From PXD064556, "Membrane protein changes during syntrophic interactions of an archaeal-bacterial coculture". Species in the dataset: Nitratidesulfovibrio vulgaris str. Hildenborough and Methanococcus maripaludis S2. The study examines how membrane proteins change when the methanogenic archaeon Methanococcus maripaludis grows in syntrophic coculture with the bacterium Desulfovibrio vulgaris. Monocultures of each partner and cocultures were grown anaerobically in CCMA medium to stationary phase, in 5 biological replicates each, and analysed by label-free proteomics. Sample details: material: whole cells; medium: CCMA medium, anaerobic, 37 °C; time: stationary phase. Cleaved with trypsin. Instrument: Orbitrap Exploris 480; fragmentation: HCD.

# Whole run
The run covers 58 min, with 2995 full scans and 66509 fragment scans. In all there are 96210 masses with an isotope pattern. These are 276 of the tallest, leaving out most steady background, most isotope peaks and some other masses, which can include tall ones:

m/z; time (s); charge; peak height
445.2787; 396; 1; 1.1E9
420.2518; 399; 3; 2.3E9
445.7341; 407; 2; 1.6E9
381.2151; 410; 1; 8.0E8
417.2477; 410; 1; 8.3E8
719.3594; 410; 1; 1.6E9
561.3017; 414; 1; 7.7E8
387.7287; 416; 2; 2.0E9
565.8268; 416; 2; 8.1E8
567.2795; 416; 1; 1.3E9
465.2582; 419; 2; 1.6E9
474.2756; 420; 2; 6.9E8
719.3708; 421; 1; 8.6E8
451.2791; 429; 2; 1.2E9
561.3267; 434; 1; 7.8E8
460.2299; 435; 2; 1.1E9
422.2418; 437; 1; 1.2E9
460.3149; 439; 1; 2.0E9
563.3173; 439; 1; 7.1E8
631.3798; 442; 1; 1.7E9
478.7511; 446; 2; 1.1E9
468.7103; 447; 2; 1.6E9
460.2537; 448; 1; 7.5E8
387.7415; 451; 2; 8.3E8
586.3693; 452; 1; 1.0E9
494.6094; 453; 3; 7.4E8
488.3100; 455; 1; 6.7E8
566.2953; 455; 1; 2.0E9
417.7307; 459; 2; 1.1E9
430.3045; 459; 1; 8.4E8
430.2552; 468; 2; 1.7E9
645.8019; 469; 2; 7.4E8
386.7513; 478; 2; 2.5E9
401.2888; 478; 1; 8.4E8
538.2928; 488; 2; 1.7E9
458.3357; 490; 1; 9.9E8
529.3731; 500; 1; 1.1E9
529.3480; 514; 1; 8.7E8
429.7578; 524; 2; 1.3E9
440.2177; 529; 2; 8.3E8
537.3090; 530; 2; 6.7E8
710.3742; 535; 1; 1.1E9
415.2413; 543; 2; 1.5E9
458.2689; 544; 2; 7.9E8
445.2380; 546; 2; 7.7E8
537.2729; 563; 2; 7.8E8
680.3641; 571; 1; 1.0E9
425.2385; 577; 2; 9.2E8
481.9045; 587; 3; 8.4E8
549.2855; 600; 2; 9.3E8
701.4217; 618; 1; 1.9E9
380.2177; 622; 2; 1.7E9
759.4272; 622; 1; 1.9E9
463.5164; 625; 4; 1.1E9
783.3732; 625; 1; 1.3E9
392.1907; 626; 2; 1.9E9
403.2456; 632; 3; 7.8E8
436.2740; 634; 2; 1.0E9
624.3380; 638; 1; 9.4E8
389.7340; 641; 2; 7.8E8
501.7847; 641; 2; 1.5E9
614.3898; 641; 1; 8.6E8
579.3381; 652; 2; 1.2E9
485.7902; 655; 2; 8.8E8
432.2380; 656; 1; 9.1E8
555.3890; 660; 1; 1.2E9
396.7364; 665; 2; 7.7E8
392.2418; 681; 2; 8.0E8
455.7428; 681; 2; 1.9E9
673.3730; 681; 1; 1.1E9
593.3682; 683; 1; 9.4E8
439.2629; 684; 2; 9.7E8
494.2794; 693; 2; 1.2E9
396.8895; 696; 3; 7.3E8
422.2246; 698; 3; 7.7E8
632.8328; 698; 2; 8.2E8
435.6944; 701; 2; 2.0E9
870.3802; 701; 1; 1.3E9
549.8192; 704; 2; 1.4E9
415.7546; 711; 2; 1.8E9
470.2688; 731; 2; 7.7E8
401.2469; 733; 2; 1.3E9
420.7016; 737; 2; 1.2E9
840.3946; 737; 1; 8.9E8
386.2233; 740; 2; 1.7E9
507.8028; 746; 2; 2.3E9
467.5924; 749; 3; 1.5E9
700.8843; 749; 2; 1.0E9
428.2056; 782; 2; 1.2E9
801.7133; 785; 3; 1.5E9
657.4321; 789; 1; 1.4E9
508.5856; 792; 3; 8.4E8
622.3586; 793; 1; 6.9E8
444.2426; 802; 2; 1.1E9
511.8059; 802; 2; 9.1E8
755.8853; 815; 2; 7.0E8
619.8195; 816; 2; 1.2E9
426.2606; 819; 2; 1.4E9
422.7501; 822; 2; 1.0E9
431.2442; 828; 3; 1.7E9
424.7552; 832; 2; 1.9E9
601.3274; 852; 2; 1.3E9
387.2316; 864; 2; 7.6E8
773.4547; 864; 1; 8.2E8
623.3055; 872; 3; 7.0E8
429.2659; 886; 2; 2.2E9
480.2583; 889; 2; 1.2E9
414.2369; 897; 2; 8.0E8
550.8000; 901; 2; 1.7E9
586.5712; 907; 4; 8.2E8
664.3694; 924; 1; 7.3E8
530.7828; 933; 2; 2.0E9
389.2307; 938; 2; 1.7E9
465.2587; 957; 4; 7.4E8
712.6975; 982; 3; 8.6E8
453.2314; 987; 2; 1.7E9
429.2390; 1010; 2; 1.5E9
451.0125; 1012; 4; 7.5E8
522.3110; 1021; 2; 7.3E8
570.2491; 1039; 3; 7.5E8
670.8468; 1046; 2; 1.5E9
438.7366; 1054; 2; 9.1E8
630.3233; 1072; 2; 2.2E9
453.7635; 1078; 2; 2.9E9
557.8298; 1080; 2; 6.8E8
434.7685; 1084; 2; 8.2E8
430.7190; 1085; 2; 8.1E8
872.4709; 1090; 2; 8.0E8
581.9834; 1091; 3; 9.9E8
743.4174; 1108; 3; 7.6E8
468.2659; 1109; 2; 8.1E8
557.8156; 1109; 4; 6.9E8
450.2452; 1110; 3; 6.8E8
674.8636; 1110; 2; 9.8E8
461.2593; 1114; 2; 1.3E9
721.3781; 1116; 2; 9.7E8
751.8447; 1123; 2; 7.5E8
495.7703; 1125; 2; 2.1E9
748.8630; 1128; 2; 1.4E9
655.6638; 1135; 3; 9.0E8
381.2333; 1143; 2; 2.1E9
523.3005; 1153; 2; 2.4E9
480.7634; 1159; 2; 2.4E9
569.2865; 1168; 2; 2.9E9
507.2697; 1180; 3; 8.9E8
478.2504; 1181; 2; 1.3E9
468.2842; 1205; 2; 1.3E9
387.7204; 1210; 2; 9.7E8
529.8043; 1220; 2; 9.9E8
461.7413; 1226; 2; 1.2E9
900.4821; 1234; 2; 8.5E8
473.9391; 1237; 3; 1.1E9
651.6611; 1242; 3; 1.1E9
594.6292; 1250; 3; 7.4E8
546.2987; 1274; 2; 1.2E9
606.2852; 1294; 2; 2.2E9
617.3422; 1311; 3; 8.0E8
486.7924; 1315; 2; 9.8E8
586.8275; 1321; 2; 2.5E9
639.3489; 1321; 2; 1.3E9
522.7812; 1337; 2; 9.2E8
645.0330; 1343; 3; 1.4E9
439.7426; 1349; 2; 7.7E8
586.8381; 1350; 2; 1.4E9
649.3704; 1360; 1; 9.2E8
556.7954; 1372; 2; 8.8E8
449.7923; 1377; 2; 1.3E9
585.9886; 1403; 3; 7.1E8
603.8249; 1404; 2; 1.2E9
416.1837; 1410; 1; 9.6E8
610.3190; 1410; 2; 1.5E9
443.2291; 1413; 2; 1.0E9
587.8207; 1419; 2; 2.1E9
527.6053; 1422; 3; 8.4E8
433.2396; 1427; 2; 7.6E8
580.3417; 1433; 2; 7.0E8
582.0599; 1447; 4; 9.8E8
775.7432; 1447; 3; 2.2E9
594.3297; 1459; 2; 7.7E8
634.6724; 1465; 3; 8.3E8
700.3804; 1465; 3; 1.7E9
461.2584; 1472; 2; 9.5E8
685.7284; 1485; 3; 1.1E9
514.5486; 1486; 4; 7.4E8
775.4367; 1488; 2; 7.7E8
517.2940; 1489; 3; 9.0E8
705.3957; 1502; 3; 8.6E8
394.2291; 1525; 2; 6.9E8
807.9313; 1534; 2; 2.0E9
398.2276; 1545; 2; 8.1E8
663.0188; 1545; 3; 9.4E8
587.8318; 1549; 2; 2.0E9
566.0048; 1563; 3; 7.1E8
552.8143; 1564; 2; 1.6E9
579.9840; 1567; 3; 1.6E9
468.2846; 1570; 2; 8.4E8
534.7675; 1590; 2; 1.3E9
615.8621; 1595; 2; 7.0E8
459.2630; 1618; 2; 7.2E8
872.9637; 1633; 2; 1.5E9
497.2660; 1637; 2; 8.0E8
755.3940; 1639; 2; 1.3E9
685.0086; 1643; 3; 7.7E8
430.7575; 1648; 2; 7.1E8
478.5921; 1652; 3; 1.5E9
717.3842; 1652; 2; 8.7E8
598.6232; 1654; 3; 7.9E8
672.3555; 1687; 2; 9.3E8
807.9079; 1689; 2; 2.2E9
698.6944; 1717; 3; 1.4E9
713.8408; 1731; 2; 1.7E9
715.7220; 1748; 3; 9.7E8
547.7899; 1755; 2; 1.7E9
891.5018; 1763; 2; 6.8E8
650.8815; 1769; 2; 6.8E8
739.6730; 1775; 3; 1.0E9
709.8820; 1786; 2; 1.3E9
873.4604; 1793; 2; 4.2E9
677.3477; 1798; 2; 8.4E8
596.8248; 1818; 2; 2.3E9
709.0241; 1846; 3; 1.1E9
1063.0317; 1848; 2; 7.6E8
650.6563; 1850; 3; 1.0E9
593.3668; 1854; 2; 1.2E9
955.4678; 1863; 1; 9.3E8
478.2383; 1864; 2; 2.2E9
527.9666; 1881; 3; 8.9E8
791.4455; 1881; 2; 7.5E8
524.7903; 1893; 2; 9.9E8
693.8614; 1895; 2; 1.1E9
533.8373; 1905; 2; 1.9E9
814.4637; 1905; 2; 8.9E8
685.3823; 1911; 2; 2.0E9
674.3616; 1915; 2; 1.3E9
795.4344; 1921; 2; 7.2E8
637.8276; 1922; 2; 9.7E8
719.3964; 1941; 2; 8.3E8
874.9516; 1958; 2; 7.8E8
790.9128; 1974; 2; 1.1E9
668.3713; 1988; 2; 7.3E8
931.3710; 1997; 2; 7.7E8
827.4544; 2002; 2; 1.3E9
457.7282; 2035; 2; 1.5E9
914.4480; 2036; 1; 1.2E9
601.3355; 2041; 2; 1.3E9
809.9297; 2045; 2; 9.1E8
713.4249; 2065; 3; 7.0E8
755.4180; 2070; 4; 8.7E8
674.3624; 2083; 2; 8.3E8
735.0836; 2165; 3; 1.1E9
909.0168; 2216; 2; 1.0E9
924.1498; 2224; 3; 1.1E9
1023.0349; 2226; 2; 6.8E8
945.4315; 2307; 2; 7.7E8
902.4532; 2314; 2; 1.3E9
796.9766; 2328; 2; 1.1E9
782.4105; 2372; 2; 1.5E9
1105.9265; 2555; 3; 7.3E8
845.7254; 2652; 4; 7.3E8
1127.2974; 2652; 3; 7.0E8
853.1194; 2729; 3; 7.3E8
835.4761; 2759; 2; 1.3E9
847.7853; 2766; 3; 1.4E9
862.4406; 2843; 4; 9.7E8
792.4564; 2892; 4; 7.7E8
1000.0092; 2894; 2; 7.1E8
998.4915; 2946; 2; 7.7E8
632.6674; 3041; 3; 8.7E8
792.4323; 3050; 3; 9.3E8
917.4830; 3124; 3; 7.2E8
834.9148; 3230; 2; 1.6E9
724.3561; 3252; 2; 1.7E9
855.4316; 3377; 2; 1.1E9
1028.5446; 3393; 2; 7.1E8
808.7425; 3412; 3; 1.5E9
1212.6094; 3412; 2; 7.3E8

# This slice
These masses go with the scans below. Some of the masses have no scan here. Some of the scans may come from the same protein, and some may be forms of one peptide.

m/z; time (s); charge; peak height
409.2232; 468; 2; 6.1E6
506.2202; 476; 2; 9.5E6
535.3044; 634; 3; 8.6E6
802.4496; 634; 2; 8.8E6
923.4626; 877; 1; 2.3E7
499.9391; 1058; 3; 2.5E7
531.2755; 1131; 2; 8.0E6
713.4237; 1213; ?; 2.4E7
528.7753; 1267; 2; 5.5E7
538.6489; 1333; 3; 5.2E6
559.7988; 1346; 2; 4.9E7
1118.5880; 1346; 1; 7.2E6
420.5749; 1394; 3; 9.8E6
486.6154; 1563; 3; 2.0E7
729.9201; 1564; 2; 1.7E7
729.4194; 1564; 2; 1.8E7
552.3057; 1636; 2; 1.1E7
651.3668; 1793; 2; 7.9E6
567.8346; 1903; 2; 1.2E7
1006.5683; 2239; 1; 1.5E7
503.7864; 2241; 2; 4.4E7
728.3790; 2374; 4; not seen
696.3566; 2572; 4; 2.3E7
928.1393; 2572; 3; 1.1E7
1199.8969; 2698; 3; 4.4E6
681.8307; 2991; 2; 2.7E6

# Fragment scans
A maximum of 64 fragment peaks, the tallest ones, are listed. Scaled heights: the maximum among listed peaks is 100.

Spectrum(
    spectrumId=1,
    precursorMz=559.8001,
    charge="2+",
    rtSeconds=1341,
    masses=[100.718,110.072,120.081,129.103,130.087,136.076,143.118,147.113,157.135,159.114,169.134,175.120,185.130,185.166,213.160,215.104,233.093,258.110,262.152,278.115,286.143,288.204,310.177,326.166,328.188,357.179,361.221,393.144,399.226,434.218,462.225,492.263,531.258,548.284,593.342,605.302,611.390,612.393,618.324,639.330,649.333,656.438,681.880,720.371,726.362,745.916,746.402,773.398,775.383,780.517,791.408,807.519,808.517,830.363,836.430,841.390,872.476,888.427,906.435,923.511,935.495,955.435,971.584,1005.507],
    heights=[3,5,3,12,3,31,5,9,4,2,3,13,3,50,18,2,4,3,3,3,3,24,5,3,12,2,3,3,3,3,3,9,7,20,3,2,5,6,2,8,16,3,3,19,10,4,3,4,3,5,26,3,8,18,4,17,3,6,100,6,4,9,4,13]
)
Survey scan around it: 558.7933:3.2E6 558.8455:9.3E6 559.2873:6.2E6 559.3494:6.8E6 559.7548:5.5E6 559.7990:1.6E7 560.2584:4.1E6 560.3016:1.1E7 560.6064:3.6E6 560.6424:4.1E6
Top candidate: IVDAATPFER (prob. 0.99)
Source protein: Threonine--tRNA ligase (thrS, Q728R5, Nitratidesulfovibrio vulgaris)
Fragment annotation: {"120.081": "imm. F", "175.120": "y1", "185.166": "a2", "213.160": "b2", "215.104": "int(VD)", "258.110": "int(DAA)", "286.143": "int(VDA)", "310.177": "b3-H2O", "328.188": "b3", "357.179": "int(VDAA)", "399.226": "b4", "531.258": "y4-NH3", "548.284": "y4", "649.333": "y5", "720.371": "y6", "773.398": "y7-H2O", "791.408": "y7", "888.427": "y8-H2O", "906.435": "y8", "1005.507": "y9"}
Likely co-fragmented peptide: YNDSFMVSR [z=2] - y2 262.152, b2 278.115, y3 361.221, b3 393.144, y4 492.263, y5 639.330, y6 726.362, y7 841.390, y8 955.435

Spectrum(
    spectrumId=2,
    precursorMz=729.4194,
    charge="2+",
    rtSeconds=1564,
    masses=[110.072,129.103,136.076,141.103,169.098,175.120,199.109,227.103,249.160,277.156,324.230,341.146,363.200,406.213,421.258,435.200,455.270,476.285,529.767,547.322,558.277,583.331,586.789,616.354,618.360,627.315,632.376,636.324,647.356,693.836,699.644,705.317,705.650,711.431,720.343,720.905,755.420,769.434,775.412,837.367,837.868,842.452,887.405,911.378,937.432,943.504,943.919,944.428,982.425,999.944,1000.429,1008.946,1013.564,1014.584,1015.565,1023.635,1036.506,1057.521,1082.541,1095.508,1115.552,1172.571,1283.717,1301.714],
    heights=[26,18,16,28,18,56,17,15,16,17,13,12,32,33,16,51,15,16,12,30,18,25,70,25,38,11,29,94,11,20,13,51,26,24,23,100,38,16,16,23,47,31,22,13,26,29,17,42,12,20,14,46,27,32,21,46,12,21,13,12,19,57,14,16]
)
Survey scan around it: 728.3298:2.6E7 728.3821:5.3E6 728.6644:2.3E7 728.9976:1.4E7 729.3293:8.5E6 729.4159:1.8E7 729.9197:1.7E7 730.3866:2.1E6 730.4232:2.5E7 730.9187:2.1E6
Top candidate: RYDIVQGPQLLR (prob. 0.90)
Source protein: Threonine--tRNA ligase (thrS, Q728R5, Nitratidesulfovibrio vulgaris)
Fragment annotation: {"136.076": "imm. Y", "175.120": "y1", "435.200": "b3", "647.356": "b5", "720.905": "p-NH3²⁺", "775.412": "b6", "1023.635": "y9", "1283.717": "b11"}

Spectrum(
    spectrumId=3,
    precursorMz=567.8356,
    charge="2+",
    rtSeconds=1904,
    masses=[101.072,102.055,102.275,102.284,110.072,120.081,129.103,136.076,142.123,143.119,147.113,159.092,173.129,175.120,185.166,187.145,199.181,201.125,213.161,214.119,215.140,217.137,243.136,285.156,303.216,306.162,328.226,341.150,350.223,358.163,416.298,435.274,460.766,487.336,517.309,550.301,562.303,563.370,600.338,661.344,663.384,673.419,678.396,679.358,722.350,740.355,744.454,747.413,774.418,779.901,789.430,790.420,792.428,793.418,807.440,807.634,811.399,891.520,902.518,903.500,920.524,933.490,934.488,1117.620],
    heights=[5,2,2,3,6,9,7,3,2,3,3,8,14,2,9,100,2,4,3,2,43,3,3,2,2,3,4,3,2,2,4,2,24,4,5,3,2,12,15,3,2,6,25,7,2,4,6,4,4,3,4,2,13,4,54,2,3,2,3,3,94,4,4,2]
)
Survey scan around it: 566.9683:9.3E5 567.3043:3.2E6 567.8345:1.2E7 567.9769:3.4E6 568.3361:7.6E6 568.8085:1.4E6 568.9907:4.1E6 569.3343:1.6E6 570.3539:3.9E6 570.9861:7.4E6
Top candidate: TIIEDFLRK (prob. 0.99)
Source protein: Threonine--tRNA ligase (thrS, Q728R5, Nitratidesulfovibrio vulgaris)
Fragment annotation: {"102.055": "imm. E", "120.081": "imm. F", "129.103": "y1-H2O", "147.113": "y1", "187.145": "a2", "215.140": "b2", "243.136": "int(IE)", "303.216": "y2", "328.226": "b3", "358.163": "int(IED)", "416.298": "y3", "460.766": "y7²⁺", "517.309": "y8²⁺", "563.370": "y4", "678.396": "y5", "789.430": "y6-H2O", "790.420": "y6-NH3", "807.440": "y6", "902.518": "y7-H2O", "903.500": "y7-NH3", "920.524": "y7"}

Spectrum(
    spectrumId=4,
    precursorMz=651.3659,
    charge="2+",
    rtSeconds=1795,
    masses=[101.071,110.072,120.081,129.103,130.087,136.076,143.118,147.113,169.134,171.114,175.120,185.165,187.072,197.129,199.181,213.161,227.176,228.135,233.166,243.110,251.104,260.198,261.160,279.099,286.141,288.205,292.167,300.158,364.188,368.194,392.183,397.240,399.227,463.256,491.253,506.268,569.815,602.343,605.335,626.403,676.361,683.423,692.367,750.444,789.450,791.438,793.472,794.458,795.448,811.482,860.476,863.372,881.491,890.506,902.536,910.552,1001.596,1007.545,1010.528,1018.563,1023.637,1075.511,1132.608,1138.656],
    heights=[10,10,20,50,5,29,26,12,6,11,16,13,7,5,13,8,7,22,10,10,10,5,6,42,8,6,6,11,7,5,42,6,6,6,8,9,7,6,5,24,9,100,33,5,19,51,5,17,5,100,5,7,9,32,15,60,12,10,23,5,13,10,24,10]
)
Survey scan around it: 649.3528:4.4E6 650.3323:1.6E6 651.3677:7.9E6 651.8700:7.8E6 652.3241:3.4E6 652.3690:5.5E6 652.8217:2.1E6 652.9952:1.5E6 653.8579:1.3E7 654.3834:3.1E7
Against scan 2, the neutral mass is about 156.11 Da lighter. Shared peaks include scan 2's y1 and y9. Moved by the same mass: that scan's b3 to 279.099 (b2 here), b5 to 491.253 (b4 here).
Top candidate: YDIVQGPQLLR (prob. 0.99)
Source protein: Threonine--tRNA ligase (thrS, Q728R5, Nitratidesulfovibrio vulgaris)
Fragment annotation: {"101.071": "imm. Q", "136.076": "imm. Y", "175.120": "y1", "185.165": "int(IV-CO)", "199.181": "int(LL-CO)", "213.161": "int(IV)", "227.176": "int(LL)", "251.104": "a2", "279.099": "b2", "288.205": "y2", "364.188": "a3", "392.183": "b3", "463.256": "a4", "491.253": "b4", "626.403": "y5", "683.423": "y6", "794.458": "y7-NH3", "811.482": "y7", "910.552": "y8", "1023.637": "y9", "1138.656": "y10"}
Likely co-fragmented peptide: GLGGQVVSVDMLK [z=2] - y1 147.113, b2 171.114, b3 228.135, y2 260.198, y4 506.268, y5 605.335, y6 692.367, y7 791.438, y8 890.506, y9 1018.563, y11 1132.608

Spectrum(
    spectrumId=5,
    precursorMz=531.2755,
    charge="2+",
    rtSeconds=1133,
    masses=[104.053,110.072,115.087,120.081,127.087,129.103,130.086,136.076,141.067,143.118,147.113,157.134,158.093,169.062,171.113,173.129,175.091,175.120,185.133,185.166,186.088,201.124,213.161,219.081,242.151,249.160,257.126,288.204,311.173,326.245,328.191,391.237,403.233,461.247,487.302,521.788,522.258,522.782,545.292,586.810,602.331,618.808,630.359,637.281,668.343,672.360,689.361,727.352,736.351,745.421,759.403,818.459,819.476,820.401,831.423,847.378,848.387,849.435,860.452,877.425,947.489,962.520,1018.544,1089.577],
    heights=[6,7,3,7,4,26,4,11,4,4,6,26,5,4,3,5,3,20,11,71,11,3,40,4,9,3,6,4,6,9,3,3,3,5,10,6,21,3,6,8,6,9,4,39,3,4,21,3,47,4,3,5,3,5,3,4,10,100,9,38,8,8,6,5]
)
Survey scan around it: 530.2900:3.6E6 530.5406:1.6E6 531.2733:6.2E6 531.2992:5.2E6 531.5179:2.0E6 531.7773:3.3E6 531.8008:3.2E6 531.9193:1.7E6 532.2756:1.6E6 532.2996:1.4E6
Top candidate: ALGMSDGAAIR (prob. 0.99)
Source protein: Amino acid ABC transporter, permease protein, His/Glu/Gln/Arg/opine family (DVU_0387, Q72F28, Nitratidesulfovibrio vulgaris)
Fragment annotation: {"104.053": "imm. M", "157.134": "a2", "158.093": "y1-NH3", "175.120": "y1", "242.151": "b3", "288.204": "y2", "487.302": "y5", "602.331": "y6", "689.361": "y7", "820.401": "y8", "877.425": "y9"}

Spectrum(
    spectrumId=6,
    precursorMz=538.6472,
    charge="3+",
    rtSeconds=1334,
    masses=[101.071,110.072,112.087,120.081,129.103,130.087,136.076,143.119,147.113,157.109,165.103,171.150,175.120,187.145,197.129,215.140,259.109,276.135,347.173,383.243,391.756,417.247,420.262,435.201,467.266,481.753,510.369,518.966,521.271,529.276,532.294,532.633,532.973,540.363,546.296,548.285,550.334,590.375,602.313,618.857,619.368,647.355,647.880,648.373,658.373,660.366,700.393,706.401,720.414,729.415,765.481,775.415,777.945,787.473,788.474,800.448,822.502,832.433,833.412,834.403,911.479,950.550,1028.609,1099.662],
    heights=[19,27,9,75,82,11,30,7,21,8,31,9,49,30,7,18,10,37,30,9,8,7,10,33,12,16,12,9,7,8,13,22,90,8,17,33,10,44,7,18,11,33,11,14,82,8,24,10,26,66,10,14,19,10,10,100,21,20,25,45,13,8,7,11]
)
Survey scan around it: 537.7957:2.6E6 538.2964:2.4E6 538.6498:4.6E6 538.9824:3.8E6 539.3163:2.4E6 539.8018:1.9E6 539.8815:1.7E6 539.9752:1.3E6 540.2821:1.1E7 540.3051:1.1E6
Relative to scan 2, the neutral mass is about 156.10 Da heavier. Recurring here: that scan's b3, b5, b6 and y1.
Top candidate: RYDIVQGPQLLRR (prob. 0.99)
Source protein: Threonine--tRNA ligase (thrS, Q728R5, Nitratidesulfovibrio vulgaris)
Fragment annotation: {"101.071": "imm. Q", "112.087": "imm. R-NH3", "136.076": "imm. Y", "157.109": "y1-H2O", "175.120": "y1", "383.243": "y6-NH3²⁺", "391.756": "y6²⁺", "420.262": "y7²⁺", "435.201": "b3", "529.276": "b9²⁺", "532.973": "p-NH3³⁺", "540.363": "y4-NH3", "548.285": "b4", "590.375": "y10²⁺", "647.355": "b5", "647.880": "y11²⁺", "720.414": "b12²⁺", "729.415": "y12²⁺", "765.481": "y6-NH3", "775.415": "b6", "822.502": "y7-NH3", "832.433": "b7", "911.479": "b8-H2O", "950.550": "y8-NH3"}

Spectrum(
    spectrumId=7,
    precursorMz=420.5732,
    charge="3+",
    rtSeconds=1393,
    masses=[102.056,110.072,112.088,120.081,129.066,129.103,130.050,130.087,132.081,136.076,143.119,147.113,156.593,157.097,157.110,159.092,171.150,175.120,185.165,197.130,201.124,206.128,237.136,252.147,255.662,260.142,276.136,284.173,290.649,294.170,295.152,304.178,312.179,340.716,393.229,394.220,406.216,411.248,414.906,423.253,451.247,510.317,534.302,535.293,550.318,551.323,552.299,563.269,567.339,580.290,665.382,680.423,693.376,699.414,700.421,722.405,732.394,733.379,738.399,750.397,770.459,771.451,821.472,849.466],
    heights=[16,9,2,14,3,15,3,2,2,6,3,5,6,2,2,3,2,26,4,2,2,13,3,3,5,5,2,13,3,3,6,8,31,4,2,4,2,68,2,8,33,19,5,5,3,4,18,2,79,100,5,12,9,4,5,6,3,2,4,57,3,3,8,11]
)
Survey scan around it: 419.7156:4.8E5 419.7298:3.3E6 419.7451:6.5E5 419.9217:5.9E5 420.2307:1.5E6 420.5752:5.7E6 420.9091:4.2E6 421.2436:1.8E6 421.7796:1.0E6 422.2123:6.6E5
Top candidate: RFFELGVVHR (prob. 0.99)
Source protein: Threonine--tRNA ligase (thrS, Q728R5, Nitratidesulfovibrio vulgaris)
Fragment annotation: {"102.056": "imm. E", "110.072": "imm. H", "112.088": "imm. R-NH3", "120.081": "imm. F", "129.103": "int(GV-CO)", "156.593": "y2²⁺", "157.097": "int(GV)", "157.110": "y1-H2O", "175.120": "y1", "206.128": "y3²⁺", "237.136": "int(VH)", "255.662": "y4²⁺", "284.173": "y5²⁺", "290.649": "b4²⁺", "294.170": "y2-H2O", "295.152": "y2-NH3", "304.178": "b2", "312.179": "y2", "340.716": "y6²⁺", "393.229": "int(GVVH)", "394.220": "y3-NH3", "411.248": "y3", "423.253": "a3", "451.247": "b3", "510.317": "y4", "552.299": "a4", "563.269": "b4-NH3", "567.339": "y5", "580.290": "b4", "665.382": "a5", "680.423": "y6", "693.376": "b5", "722.405": "a6", "750.397": "b6", "821.472": "a7", "849.466": "b7"}

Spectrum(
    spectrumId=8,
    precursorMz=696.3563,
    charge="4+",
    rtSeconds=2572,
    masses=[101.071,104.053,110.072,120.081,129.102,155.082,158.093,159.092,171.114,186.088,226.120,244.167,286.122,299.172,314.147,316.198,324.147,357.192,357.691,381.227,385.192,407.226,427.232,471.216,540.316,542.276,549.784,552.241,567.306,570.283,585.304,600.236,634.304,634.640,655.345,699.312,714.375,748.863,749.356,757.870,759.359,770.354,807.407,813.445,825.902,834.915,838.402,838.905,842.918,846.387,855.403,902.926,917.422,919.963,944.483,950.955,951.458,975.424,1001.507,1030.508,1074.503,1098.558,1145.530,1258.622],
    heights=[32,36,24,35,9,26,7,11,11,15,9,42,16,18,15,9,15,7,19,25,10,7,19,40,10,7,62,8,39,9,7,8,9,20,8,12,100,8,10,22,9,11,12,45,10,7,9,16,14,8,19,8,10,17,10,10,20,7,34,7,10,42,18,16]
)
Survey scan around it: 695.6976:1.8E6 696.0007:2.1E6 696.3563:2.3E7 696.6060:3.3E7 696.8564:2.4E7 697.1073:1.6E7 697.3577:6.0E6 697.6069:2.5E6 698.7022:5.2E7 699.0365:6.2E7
Top candidate: LGQQLDLFAFHEDVAPGMVFWHPK (prob. 0.99)
Source protein: Threonine--tRNA ligase (thrS, Q728R5, Nitratidesulfovibrio vulgaris)
Fragment annotation: {"101.071": "imm. Q", "104.053": "imm. M", "110.072": "imm. H", "120.081": "imm. F", "129.102": "y1-H2O", "155.082": "int(PG)", "158.093": "int(GQ-CO)", "159.092": "imm. W", "171.114": "b2", "186.088": "int(GQ)", "226.120": "int(APG)", "244.167": "y2", "286.122": "int(PGM)", "299.172": "b3", "314.147": "int(GQQ)", "324.147": "int(WH)", "357.691": "y5²⁺", "381.227": "y3", "385.192": "int(PGMV)", "407.226": "y6²⁺", "427.232": "b4", "471.216": "int(FWH)", "540.316": "b5", "549.784": "y9²⁺", "567.306": "y4", "570.283": "int(VFWH)", "585.304": "y10²⁺", "655.345": "b6", "714.375": "y5", "748.863": "b13-H2O²⁺", "749.356": "b13-NH3²⁺", "757.870": "b13²⁺", "807.407": "b14²⁺", "813.445": "y6", "842.918": "b15²⁺", "919.963": "b17²⁺", "944.483": "y7", "1001.507": "y8", "1098.558": "y9"}

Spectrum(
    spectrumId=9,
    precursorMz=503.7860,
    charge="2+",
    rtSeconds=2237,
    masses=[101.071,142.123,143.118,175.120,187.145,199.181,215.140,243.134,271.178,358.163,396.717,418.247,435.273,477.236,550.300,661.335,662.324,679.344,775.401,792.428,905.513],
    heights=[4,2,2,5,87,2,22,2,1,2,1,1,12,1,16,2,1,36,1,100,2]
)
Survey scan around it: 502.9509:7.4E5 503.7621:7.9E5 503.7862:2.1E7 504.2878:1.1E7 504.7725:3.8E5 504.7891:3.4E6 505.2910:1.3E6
Against scan 3, this peptide measures about 128.10 Da lighter. The peaks in common include scan 3's b2. Shifted by that mass: that scan's y2 to 175.120 (y1 here), y4 to 435.273 (y3 here), y5 to 550.300 (y4 here), y6 to 679.344 (y5 here), y7 to 792.428 (y6 here).
Top candidate: TIIEDFLR (prob. 0.99)
Source protein: Threonine--tRNA ligase (thrS, Q728R5, Nitratidesulfovibrio vulgaris)
Fragment annotation: {"175.120": "y1", "187.145": "a2", "215.140": "b2", "243.134": "int(IE)", "271.178": "y2-NH3", "358.163": "int(IED)", "396.717": "y6²⁺", "418.247": "y3-NH3", "435.273": "y3", "550.300": "y4", "661.335": "y5-H2O", "679.344": "y5", "775.401": "y6-NH3", "792.428": "y6", "905.513": "y7"}

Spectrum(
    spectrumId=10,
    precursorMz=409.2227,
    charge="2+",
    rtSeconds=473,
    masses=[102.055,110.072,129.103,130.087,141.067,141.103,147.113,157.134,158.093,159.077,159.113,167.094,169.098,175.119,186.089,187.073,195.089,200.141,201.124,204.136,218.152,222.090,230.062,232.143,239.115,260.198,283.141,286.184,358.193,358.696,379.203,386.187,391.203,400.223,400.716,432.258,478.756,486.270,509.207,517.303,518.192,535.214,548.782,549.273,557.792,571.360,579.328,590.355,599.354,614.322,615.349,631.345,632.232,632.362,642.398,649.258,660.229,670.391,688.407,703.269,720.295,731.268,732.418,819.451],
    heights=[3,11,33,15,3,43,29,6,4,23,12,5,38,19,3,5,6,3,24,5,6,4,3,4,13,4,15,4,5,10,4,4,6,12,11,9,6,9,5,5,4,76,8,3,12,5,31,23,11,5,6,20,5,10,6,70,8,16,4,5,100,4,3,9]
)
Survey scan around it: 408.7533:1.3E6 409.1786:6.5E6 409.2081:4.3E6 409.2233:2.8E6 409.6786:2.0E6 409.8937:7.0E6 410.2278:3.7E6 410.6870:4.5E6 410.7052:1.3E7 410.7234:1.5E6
Top candidate: THFVASR (prob. 0.90)
Source protein: Amino acid ABC transporter, permease protein, His/Glu/Gln/Arg/opine family (DVU_0387, Q72F28, Nitratidesulfovibrio vulgaris)
Fragment annotation: {"110.072": "imm. H", "158.093": "y1-NH3", "175.119": "y1", "239.115": "b2", "358.193": "a3", "358.696": "y6²⁺", "386.187": "b3", "432.258": "y4", "579.328": "y5"}

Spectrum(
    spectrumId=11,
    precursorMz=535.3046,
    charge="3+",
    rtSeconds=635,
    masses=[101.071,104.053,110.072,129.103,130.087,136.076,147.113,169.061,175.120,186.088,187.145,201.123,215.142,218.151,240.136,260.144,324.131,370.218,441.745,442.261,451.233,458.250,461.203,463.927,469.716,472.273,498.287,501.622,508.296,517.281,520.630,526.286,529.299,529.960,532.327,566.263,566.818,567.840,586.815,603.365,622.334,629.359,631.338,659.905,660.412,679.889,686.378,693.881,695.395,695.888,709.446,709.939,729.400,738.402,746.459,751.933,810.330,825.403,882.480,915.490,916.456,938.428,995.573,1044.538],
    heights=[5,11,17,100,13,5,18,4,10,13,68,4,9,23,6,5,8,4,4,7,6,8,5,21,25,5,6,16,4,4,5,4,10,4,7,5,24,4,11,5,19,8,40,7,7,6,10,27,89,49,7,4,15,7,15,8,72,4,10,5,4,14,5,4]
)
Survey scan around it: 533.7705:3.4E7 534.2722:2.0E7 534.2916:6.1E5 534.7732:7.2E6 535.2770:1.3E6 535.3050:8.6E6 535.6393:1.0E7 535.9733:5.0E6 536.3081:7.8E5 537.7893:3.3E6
Top candidate: TLKEHLHRIEEAK (prob. 0.99)
Source protein: Threonine--tRNA ligase (thrS, Q728R5, Nitratidesulfovibrio vulgaris)
Fragment annotation: {"110.072": "imm. H", "129.103": "y1-H2O", "130.087": "y1-NH3", "147.113": "y1", "187.145": "a2", "201.123": "y2-NH3", "215.142": "b2", "218.151": "y2", "441.745": "y7²⁺", "463.927": "y11³⁺", "498.287": "y8²⁺", "501.622": "y12³⁺", "508.296": "b8²⁺", "529.299": "p-H2O³⁺", "566.818": "y9²⁺", "622.334": "y10-H2O²⁺", "629.359": "b10²⁺", "631.338": "y10²⁺", "686.378": "y11-H2O²⁺", "693.881": "b11²⁺", "729.400": "b12²⁺", "751.933": "y12²⁺", "882.480": "y7", "995.573": "y8"}
Likely co-fragmented peptide: MKDEDFER [z=2] - y1 175.120, b2 260.144, y3 451.233, y4 566.263, y6 810.330, y7 938.428

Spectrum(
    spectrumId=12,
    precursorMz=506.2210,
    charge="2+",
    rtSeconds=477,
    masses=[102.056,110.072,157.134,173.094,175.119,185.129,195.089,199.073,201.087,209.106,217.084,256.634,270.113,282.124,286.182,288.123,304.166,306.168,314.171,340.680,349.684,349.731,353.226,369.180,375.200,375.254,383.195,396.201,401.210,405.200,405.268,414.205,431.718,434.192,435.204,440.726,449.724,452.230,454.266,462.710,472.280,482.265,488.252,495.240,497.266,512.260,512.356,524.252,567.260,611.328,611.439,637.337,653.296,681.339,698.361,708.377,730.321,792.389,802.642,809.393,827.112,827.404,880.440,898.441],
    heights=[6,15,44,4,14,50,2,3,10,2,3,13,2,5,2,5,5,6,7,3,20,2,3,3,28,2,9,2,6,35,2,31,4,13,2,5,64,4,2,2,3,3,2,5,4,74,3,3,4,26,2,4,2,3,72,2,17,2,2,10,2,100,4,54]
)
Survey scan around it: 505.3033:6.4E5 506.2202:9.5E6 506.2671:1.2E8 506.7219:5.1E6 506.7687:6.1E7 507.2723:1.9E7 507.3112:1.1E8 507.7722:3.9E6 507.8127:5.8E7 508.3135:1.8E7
Top candidate: SGHYDNYR (prob. 0.90)
Source protein: Threonine--tRNA ligase (thrS, Q728R5, Nitratidesulfovibrio vulgaris)
Fragment annotation: {"110.072": "imm. H", "175.119": "y1", "282.124": "b3", "434.192": "y6²⁺", "435.204": "y3-NH3", "452.230": "y3", "462.710": "y7²⁺", "567.260": "y4", "730.321": "y5"}
Likely co-fragmented peptide: LAESVHAER [z=2] - b2 185.129, y2 304.166, b3 314.171, y3 375.200, b4 401.210, y4 512.260, y5 611.328, b6 637.337, y6 698.361, b7 708.377, y7 827.404, y8 898.441

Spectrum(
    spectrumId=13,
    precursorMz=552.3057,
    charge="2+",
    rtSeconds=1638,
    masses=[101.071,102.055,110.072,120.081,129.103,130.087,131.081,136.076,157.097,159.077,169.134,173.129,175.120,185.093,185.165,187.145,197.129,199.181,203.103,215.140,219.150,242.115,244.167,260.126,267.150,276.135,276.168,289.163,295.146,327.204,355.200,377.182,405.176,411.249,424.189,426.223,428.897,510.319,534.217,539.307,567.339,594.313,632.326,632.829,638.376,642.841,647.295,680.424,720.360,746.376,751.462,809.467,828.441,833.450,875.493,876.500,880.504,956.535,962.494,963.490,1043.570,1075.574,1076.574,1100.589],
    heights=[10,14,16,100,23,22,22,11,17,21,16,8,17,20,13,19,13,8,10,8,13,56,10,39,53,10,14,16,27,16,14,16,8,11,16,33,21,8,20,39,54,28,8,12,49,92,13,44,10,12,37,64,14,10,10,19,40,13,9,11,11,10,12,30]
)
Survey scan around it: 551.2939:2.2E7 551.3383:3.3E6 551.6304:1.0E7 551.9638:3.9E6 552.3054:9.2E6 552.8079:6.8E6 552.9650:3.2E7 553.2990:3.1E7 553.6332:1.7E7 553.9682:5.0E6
Relative to scan 7, the neutral mass is about 156.10 Da lighter. The peaks in common include that scan's y1, y3, y4, y5 and y6. Moved by the same mass: that scan's b3 to 295.146 (b2 here), b4 to 424.189 (b3 here).
Top candidate: FFELGVVHR (prob. 0.99)
Source protein: Threonine--tRNA ligase (thrS, Q728R5, Nitratidesulfovibrio vulgaris)
Fragment annotation: {"102.055": "imm. E", "110.072": "imm. H", "120.081": "imm. F", "175.120": "y1", "267.150": "a2", "295.146": "b2", "411.249": "y3", "424.189": "b3", "510.319": "y4", "567.339": "y5", "680.424": "y6", "809.467": "y7", "956.535": "y8"}
Likely co-fragmented peptide: SATIPSGYEIVIHGGR [z=3] - b2 159.077, b3 260.126, y3 289.163, y4 426.223, y5 539.307, y6 638.376, y7 751.462, y8 880.504, y9 1043.570, y10 1100.589

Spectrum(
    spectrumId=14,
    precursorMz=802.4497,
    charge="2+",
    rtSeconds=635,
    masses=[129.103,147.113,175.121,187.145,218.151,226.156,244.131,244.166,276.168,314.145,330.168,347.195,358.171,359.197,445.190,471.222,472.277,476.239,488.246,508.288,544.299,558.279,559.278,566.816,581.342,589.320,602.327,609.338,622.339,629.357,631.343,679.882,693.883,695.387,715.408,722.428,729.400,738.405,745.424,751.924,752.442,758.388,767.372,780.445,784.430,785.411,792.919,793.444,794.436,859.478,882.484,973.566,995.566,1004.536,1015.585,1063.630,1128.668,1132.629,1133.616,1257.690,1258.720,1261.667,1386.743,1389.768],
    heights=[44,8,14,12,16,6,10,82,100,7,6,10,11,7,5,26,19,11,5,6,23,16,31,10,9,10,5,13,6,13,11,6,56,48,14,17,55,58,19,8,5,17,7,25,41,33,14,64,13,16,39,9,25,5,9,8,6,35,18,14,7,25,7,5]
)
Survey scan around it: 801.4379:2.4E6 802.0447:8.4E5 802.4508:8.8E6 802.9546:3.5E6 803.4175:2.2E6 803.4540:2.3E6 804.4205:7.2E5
Same neutral mass as scan 11, in a different charge state and at about the same time. Recurring here: that scan's b12²⁺, y1, y2, y7, y8, y9²⁺, y10²⁺ and y12²⁺.
Top candidate: TLKEHLHRIEEAK (prob. 0.90)
Source protein: Threonine--tRNA ligase (thrS, Q728R5, Nitratidesulfovibrio vulgaris)
Fragment annotation: {"129.103": "y1-H2O", "147.113": "y1", "187.145": "a2", "218.151": "y2", "330.168": "y3-NH3", "347.195": "y3", "472.277": "b4", "476.239": "y4", "508.288": "b8²⁺", "566.816": "y9²⁺", "581.342": "a5", "589.320": "y5", "609.338": "b5", "622.339": "y10-H2O²⁺", "629.357": "b10²⁺", "631.343": "y10²⁺", "693.883": "b11²⁺", "695.387": "y11²⁺", "722.428": "b6", "729.400": "b12²⁺", "745.424": "y6", "751.924": "y12²⁺", "793.444": "p-H2O²⁺", "859.478": "b7", "882.484": "y7", "995.566": "y8", "1015.585": "b8", "1128.668": "b9", "1132.629": "y9", "1261.667": "y10", "1386.743": "b11", "1389.768": "y11"}

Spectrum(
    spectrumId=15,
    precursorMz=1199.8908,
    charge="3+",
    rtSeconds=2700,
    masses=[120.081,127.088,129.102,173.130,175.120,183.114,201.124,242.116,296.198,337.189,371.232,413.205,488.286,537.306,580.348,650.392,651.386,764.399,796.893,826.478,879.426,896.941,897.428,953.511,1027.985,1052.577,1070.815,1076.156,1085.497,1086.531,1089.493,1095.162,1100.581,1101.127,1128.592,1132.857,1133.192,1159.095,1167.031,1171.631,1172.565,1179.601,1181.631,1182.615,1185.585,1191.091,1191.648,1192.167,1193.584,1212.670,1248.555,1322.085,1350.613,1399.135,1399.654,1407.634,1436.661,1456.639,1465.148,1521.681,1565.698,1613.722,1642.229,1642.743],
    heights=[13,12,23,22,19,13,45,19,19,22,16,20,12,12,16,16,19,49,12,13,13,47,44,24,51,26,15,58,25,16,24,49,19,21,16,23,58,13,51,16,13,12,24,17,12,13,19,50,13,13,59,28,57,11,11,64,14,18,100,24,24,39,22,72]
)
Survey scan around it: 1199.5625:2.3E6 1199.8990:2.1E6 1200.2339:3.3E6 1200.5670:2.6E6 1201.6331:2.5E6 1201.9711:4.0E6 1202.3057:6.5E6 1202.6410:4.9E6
Top candidate: VTIGPSIDNGFYYDFDAERPFSPEDFEAIER selected as M+1 (prob. 0.99)
Source protein: Threonine--tRNA ligase (thrS, Q728R5, Nitratidesulfovibrio vulgaris)
Fragment annotation: {"120.081": "imm. F", "173.130": "a2", "175.120": "y1", "183.114": "b2-H2O", "201.124": "b2", "242.116": "int(GPS)", "296.198": "b3-H2O", "371.232": "b4", "413.205": "int(PSID)", "488.286": "y4", "537.306": "b6-H2O", "650.392": "b7-H2O", "764.399": "y6", "796.893": "y13²⁺", "879.426": "y7", "896.941": "y15²⁺", "1027.985": "y17²⁺", "1085.497": "y18²⁺", "1095.162": "y28³⁺", "1132.857": "y29³⁺", "1133.192": "y29³⁺ iso1", "1167.031": "y19²⁺", "1248.555": "y20²⁺", "1322.085": "y21²⁺", "1350.613": "y22²⁺", "1399.135": "y23-NH3²⁺", "1407.634": "y23²⁺", "1436.661": "y12", "1456.639": "y24-NH3²⁺", "1465.148": "y24²⁺", "1521.681": "y25²⁺", "1613.722": "y27²⁺", "1642.229": "y28²⁺", "1642.743": "y28²⁺ iso1"}

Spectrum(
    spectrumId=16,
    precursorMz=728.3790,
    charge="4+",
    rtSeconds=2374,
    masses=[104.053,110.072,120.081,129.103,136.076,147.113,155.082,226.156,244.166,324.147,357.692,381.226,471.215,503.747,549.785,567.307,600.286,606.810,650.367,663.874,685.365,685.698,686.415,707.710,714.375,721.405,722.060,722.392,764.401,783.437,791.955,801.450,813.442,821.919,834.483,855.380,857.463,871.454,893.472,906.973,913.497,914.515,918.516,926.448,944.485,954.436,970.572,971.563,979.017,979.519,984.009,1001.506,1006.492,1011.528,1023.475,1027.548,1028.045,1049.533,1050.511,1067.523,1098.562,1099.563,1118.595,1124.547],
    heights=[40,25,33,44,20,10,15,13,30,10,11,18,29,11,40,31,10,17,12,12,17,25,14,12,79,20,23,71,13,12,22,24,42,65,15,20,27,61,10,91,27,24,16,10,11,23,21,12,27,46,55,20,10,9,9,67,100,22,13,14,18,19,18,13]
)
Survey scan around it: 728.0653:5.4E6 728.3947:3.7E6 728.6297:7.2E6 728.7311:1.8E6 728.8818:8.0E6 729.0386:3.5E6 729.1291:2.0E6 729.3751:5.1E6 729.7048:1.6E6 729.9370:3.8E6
Relative to scan 8, the neutral mass is about 128.09 Da heavier. Recurring here: scan 8's y4, y5, y5²⁺, y6, y7, y8, y9 and y9²⁺. Moved by the same mass, divided by the ion's charge: scan 8's b6 to 783.437 (b7 here), b13²⁺ to 821.919 (b14²⁺ here), b14²⁺ to 871.454 (b15²⁺ here), b15²⁺ to 906.973 (b16²⁺ here), b17²⁺ to 984.009 (b18²⁺ here).
Top candidate: KLGQQLDLFAFHEDVAPGMVFWHPK (prob. 0.99)
Source protein: Threonine--tRNA ligase (thrS, Q728R5, Nitratidesulfovibrio vulgaris)
Fragment annotation: {"104.053": "imm. M", "110.072": "imm. H", "120.081": "imm. F", "129.103": "y1-H2O", "147.113": "y1", "155.082": "int(PG)", "226.156": "y2-H2O", "244.166": "y2", "324.147": "int(WH)", "357.692": "y5²⁺", "381.226": "y3", "471.215": "int(FWH)", "549.785": "y9²⁺", "567.307": "y4", "714.375": "y5", "764.401": "b13²⁺", "783.437": "b7", "813.442": "y6", "821.919": "b14²⁺", "871.454": "b15²⁺", "906.973": "b16²⁺", "944.485": "y7", "984.009": "b18²⁺", "1001.506": "y8", "1049.533": "b19²⁺", "1098.562": "y9", "1099.563": "y9 iso1"}
Likely co-fragmented peptide: YYRDEQVIGM[Oxidation]IDGILNAAK [z=3] - y8 801.450, b7 954.436, b8 1067.523, y11 1118.595, b9 1124.547

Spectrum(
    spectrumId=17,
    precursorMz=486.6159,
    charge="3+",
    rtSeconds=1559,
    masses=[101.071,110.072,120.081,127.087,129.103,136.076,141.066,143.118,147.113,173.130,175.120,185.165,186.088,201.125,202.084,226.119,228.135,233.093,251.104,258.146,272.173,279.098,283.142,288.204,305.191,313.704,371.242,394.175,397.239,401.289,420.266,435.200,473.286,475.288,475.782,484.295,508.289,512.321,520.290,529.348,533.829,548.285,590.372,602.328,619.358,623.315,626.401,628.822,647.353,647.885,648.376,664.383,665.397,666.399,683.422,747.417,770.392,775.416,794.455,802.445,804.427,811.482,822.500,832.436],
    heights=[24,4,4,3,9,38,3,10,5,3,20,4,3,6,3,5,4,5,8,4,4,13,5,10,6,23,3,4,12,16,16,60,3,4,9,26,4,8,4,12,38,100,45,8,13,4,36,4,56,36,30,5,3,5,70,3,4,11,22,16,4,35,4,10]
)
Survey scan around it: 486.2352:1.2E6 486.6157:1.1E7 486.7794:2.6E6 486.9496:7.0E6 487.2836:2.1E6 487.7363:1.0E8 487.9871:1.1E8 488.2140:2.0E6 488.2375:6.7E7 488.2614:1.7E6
The same neutral mass as scan 2, in a different charge state and at about the same time. Shared peaks include scan 2's b3, b5, b6 and y1.
Top candidate: RYDIVQGPQLLR (prob. 0.99)
Source protein: Threonine--tRNA ligase (thrS, Q728R5, Nitratidesulfovibrio vulgaris)
Fragment annotation: {"101.071": "imm. Q", "136.076": "imm. Y", "175.120": "y1", "186.088": "int(QG)", "226.119": "int(PQ)", "228.135": "int(VQ)", "251.104": "int(YD-CO)", "279.098": "int(YD)", "283.142": "int(QGP)", "288.204": "y2", "305.191": "y5-NH3²⁺", "313.704": "y5²⁺", "401.289": "y3", "435.200": "b3", "512.321": "y9²⁺", "520.290": "a4", "529.348": "y4", "548.285": "b4", "619.358": "a5", "626.401": "y5", "647.353": "b5", "666.399": "y6-NH3", "683.422": "y6", "747.417": "a6", "775.416": "b6", "794.455": "y7-NH3", "811.482": "y7", "832.436": "b7"}

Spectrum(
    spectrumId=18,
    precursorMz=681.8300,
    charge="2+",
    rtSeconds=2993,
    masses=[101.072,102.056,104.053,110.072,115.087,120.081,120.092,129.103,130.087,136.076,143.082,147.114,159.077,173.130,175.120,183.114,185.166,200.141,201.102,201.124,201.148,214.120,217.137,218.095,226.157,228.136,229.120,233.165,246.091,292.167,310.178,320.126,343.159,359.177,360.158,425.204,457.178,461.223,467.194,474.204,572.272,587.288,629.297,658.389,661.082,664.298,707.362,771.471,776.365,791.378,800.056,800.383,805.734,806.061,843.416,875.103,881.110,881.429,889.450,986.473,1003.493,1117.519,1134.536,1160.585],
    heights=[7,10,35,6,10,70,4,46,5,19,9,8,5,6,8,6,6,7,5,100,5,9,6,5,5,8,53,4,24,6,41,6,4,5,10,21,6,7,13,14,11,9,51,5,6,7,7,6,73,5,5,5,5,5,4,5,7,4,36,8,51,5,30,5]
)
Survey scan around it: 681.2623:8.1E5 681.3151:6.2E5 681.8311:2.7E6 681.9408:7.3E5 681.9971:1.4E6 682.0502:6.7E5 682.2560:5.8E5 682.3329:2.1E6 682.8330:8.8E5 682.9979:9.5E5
Top candidate: DLMNLFGFDYK (prob. 0.99)
Source protein: Threonine--tRNA ligase (thrS, Q728R5, Nitratidesulfovibrio vulgaris)
Fragment annotation: {"104.053": "imm. M", "120.081": "imm. F", "129.103": "y1-H2O", "130.087": "y1-NH3", "136.076": "imm. Y", "147.114": "y1", "200.141": "int(NL-CO)", "201.124": "a2", "218.095": "int(MN-CO)", "228.136": "int(NL)", "229.120": "b2", "246.091": "int(MN)", "292.167": "y2-H2O", "310.178": "y2", "320.126": "int(GFD)", "359.177": "int(LMN)", "360.158": "b3", "425.204": "y3", "457.178": "b4-NH3", "467.194": "int(FGFD)", "474.204": "b4", "572.272": "y4", "587.288": "b5", "629.297": "y5", "776.365": "y6", "791.378": "b7", "889.450": "y7", "986.473": "y8-NH3", "1003.493": "y8", "1134.536": "y9"}

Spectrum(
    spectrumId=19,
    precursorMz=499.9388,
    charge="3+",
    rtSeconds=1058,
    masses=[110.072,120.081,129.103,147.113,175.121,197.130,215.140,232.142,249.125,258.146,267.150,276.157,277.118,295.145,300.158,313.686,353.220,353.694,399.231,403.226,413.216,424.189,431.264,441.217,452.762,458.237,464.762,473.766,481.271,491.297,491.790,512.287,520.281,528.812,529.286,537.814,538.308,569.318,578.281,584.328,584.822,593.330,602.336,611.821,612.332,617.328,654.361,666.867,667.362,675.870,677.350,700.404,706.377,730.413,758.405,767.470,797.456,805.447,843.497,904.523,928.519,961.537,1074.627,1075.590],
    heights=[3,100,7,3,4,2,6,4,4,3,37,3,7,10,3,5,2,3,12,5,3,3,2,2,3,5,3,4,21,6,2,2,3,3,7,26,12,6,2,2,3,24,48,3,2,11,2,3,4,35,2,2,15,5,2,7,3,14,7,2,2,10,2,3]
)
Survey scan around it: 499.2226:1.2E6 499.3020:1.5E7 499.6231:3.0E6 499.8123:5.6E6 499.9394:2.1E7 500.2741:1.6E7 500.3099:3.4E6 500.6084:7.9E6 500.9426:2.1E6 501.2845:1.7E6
Against scan 13, the neutral mass is about 394.20 Da heavier. Shared peaks include that scan's b2 and b3. Shifted by that mass: that scan's y1 to 569.318 (y4 here), y3 to 805.447 (y6 here), y4 to 904.523 (y7 here), y5 to 961.537 (y8 here), y6 to 1074.627 (y9 here).
Top candidate: FFELGVVHRHEK (prob. 0.99)
Source protein: Threonine--tRNA ligase (thrS, Q728R5, Nitratidesulfovibrio vulgaris)
Fragment annotation: {"110.072": "imm. H", "120.081": "imm. F", "129.103": "y1-H2O", "147.113": "y1", "249.125": "int(FE-CO)", "258.146": "y2-H2O", "267.150": "a2", "276.157": "y2", "277.118": "int(FE)", "295.145": "b2", "300.158": "int(ELG)", "353.694": "y5²⁺", "403.226": "y6²⁺", "413.216": "y3", "424.189": "b3", "452.762": "y7²⁺", "481.271": "y8²⁺", "528.812": "y9-H2O²⁺", "537.814": "y9²⁺", "569.318": "y4", "593.330": "y10-H2O²⁺", "602.336": "y10²⁺", "666.867": "y11-H2O²⁺", "667.362": "y11-NH3²⁺", "675.870": "y11²⁺", "706.377": "y5", "805.447": "y6", "904.523": "y7", "961.537": "y8", "1074.627": "y9"}

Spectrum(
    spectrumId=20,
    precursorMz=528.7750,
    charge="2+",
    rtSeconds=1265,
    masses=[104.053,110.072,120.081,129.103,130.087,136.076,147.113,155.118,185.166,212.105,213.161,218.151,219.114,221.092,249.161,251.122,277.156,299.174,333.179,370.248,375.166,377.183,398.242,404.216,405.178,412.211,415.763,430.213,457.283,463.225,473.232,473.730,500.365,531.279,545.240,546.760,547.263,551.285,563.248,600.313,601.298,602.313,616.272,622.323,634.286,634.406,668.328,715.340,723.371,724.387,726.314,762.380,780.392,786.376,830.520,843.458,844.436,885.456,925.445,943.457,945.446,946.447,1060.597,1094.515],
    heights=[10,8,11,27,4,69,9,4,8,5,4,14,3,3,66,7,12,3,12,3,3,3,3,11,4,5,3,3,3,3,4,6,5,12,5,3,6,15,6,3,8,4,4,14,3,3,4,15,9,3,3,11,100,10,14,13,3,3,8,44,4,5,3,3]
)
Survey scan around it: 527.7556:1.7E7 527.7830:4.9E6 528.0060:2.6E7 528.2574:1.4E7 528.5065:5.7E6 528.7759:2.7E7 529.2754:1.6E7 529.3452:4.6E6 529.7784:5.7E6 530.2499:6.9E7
Top candidate: IYGTAFADAK (prob. 0.99)
Source protein: Threonine--tRNA ligase (thrS, Q728R5, Nitratidesulfovibrio vulgaris)
Fragment annotation: {"120.081": "imm. F", "129.103": "y1-H2O", "130.087": "y1-NH3", "136.076": "imm. Y", "147.113": "y1", "218.151": "y2", "219.114": "int(AF)", "221.092": "int(YG)", "249.161": "a2", "277.156": "b2", "333.179": "y3", "377.183": "int(GTAF)", "404.216": "y4", "405.178": "int(AFAD)", "463.225": "y9-H2O²⁺", "551.285": "y5", "622.323": "y6", "723.371": "y7", "762.380": "y8-H2O", "780.392": "y8", "925.445": "y9-H2O", "943.457": "y9"}
Likely co-fragmented peptide: VRSEGADAVMFGGYHPEASK [z=4] - y5 531.279, b6 600.313, b7 715.340, b8 786.376, y9 945.446

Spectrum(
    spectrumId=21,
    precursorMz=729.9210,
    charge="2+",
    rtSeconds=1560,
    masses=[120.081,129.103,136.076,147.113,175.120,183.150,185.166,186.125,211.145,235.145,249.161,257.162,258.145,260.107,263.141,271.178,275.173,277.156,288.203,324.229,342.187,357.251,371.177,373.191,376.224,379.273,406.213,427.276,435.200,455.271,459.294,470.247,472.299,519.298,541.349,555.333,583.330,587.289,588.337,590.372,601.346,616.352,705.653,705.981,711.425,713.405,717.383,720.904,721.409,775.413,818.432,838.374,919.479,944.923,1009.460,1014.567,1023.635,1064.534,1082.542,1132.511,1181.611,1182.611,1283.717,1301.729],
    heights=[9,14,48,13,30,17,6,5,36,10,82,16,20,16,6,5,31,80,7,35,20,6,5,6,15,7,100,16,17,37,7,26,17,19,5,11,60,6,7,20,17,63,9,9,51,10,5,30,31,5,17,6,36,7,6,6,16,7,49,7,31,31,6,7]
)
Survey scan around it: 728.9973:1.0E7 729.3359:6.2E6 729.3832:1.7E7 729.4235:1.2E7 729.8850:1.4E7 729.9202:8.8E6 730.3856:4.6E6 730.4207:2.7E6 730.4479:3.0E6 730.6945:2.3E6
Top candidate: RYDIVQGPQLLR selected as M+1 (prob. 0.65)
Source protein: Threonine--tRNA ligase (thrS, Q728R5, Nitratidesulfovibrio vulgaris), if the peptide is right
Fragment annotation: {"136.076": "imm. Y", "175.120": "y1", "271.178": "y2-NH3", "288.203": "y2", "435.200": "b3", "720.904": "p-NH3²⁺", "721.409": "p-NH3²⁺ iso1", "775.413": "b6", "1023.635": "y9", "1283.717": "b11", "1301.729": "y11"}

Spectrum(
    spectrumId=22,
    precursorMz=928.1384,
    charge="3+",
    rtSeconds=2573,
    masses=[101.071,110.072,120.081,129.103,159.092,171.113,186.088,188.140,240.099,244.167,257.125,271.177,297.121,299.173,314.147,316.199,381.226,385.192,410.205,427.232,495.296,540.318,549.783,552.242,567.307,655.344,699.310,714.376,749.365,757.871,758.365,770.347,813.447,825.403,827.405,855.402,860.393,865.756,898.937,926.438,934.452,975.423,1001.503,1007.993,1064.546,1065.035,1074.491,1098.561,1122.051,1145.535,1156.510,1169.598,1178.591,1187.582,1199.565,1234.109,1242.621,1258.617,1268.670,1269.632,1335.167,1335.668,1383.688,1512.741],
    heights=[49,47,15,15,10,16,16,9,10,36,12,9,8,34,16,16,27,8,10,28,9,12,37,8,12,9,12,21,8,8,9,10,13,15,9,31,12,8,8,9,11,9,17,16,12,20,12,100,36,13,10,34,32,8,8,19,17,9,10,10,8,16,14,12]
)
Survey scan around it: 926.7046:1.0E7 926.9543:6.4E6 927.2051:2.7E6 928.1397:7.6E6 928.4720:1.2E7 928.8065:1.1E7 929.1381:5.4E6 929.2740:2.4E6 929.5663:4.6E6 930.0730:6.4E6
The same neutral mass as scan 8, in a different charge state and at about the same time. Recurring here: that scan's y2, y3, y4, y5, y6, y8, y9 and y9²⁺.
Top candidate: LGQQLDLFAFHEDVAPGMVFWHPK (prob. 0.99)
Source protein: Threonine--tRNA ligase (thrS, Q728R5, Nitratidesulfovibrio vulgaris)
Fragment annotation: {"101.071": "imm. Q", "110.072": "imm. H", "120.081": "imm. F", "129.103": "y1-H2O", "159.092": "imm. W", "171.113": "b2", "186.088": "int(GQ)", "244.167": "y2", "257.125": "int(QQ)", "271.177": "a3", "299.173": "b3", "314.147": "int(GQQ)", "381.226": "y3", "385.192": "int(PGMV)", "410.205": "b4-NH3", "427.232": "b4", "540.318": "b5", "549.783": "y9²⁺", "567.307": "y4", "655.344": "b6", "714.376": "y5", "749.365": "b13-NH3²⁺", "757.871": "b13²⁺", "813.447": "y6", "825.403": "y14²⁺", "898.937": "y15²⁺", "934.452": "y16²⁺", "1001.503": "y8", "1007.993": "y17²⁺", "1098.561": "y9", "1122.051": "y19²⁺", "1169.598": "y10", "1178.591": "y20²⁺", "1234.109": "y21-NH3²⁺", "1242.621": "y21²⁺", "1268.670": "y11", "1335.167": "y23²⁺", "1335.668": "y23²⁺ iso1", "1383.688": "y12", "1512.741": "y13"}

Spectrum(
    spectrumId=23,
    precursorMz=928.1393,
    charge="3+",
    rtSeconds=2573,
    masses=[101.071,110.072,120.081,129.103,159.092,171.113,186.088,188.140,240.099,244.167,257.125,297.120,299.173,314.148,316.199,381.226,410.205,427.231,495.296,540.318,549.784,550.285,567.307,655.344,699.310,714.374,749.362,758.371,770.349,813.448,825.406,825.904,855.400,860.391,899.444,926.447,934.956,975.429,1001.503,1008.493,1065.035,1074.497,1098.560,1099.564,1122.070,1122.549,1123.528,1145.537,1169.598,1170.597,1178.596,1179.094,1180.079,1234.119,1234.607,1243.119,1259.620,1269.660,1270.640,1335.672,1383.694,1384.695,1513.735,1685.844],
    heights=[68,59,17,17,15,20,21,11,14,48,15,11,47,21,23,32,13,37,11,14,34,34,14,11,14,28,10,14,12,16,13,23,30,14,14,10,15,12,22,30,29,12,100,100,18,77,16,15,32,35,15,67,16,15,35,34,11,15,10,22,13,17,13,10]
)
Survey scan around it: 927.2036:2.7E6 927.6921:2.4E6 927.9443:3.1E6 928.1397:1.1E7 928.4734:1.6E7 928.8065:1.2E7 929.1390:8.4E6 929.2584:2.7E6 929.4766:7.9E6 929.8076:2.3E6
The same neutral mass as scan 8, in a different charge state and at about the same time. Recurring here: scan 8's y2, y3, y4, y5, y6, y8, y9 and y9²⁺.
Top candidate: LGQQLDLFAFHEDVAPGMVFWHPK (prob. 0.99)
Source protein: Threonine--tRNA ligase (thrS, Q728R5, Nitratidesulfovibrio vulgaris)
Fragment annotation: {"101.071": "imm. Q", "110.072": "imm. H", "120.081": "imm. F", "129.103": "y1-H2O", "159.092": "imm. W", "171.113": "b2", "186.088": "int(GQ)", "244.167": "y2", "257.125": "int(QQ)", "299.173": "b3", "314.148": "int(GQQ)", "381.226": "y3", "410.205": "b4-NH3", "427.231": "b4", "540.318": "b5", "549.784": "y9²⁺", "550.285": "y4-NH3", "567.307": "y4", "655.344": "b6", "714.374": "y5", "749.362": "b13-NH3²⁺", "813.448": "y6", "825.406": "y14²⁺", "825.904": "y14²⁺ iso1", "1001.503": "y8", "1098.560": "y9", "1099.564": "y9 iso1", "1169.598": "y10", "1170.597": "y10 iso1", "1178.596": "y20²⁺", "1383.694": "y12", "1384.695": "y12 iso1"}

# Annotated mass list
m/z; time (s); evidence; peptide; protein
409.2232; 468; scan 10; THFVASR; Amino acid ABC transporter, permease protein, His/Glu/Gln/Arg/opine family (Q72F28)
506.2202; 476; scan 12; SGHYDNYR; thrS
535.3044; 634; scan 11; TLKEHLHRIEEAK; thrS
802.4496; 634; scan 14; TLKEHLHRIEEAK; thrS
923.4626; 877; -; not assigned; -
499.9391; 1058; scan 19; FFELGVVHRHEK; thrS
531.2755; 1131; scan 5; ALGMSDGAAIR; Amino acid ABC transporter, permease protein, His/Glu/Gln/Arg/opine family (Q72F28)
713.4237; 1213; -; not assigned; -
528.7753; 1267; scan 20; IYGTAFADAK; thrS
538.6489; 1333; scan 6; RYDIVQGPQLLRR; thrS
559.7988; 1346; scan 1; IVDAATPFER; thrS
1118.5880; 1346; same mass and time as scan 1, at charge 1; IVDAATPFER; thrS
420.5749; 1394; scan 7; RFFELGVVHR; thrS
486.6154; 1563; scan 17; RYDIVQGPQLLR; thrS
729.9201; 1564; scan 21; RYDIVQGPQLLR selected as M+1 (uncertain); thrS, if the peptide is right
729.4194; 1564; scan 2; RYDIVQGPQLLR; thrS
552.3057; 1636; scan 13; FFELGVVHR; thrS
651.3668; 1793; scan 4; YDIVQGPQLLR; thrS
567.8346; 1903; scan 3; TIIEDFLRK; thrS
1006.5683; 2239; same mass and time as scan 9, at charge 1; TIIEDFLR; thrS
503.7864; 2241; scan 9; TIIEDFLR; thrS
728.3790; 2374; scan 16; KLGQQLDLFAFHEDVAPGMVFWHPK; thrS
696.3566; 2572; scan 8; LGQQLDLFAFHEDVAPGMVFWHPK; thrS
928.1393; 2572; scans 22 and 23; LGQQLDLFAFHEDVAPGMVFWHPK; thrS
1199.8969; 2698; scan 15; VTIGPSIDNGFYYDFDAERPFSPEDFEAIER selected as M+1; thrS
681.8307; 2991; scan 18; DLMNLFGFDYK; thrS

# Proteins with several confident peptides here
- Scans 1, 2, 3, 4, 6, 7, 8, 9, 11, 12, 13, 14, 15, 16, 17, 18, 19, 20, 22 and 23: 16 peptides of Threonine--tRNA ligase (thrS, Q728R5, Nitratidesulfovibrio vulgaris). These scans cover residues 92-122, 127-136, 216-238, 244-268, 274-282, 288-300, 306-313, 353-365 and 405-415 of its 644 residues. Scan 21 may belong here too.
- Scans 5 and 10: 2 peptides of Amino acid ABC transporter, permease protein, His/Glu/Gln/Arg/opine family (DVU_0387, Q72F28, Nitratidesulfovibrio vulgaris). These scans cover residues 125-135 and 176-182 of its 225 residues.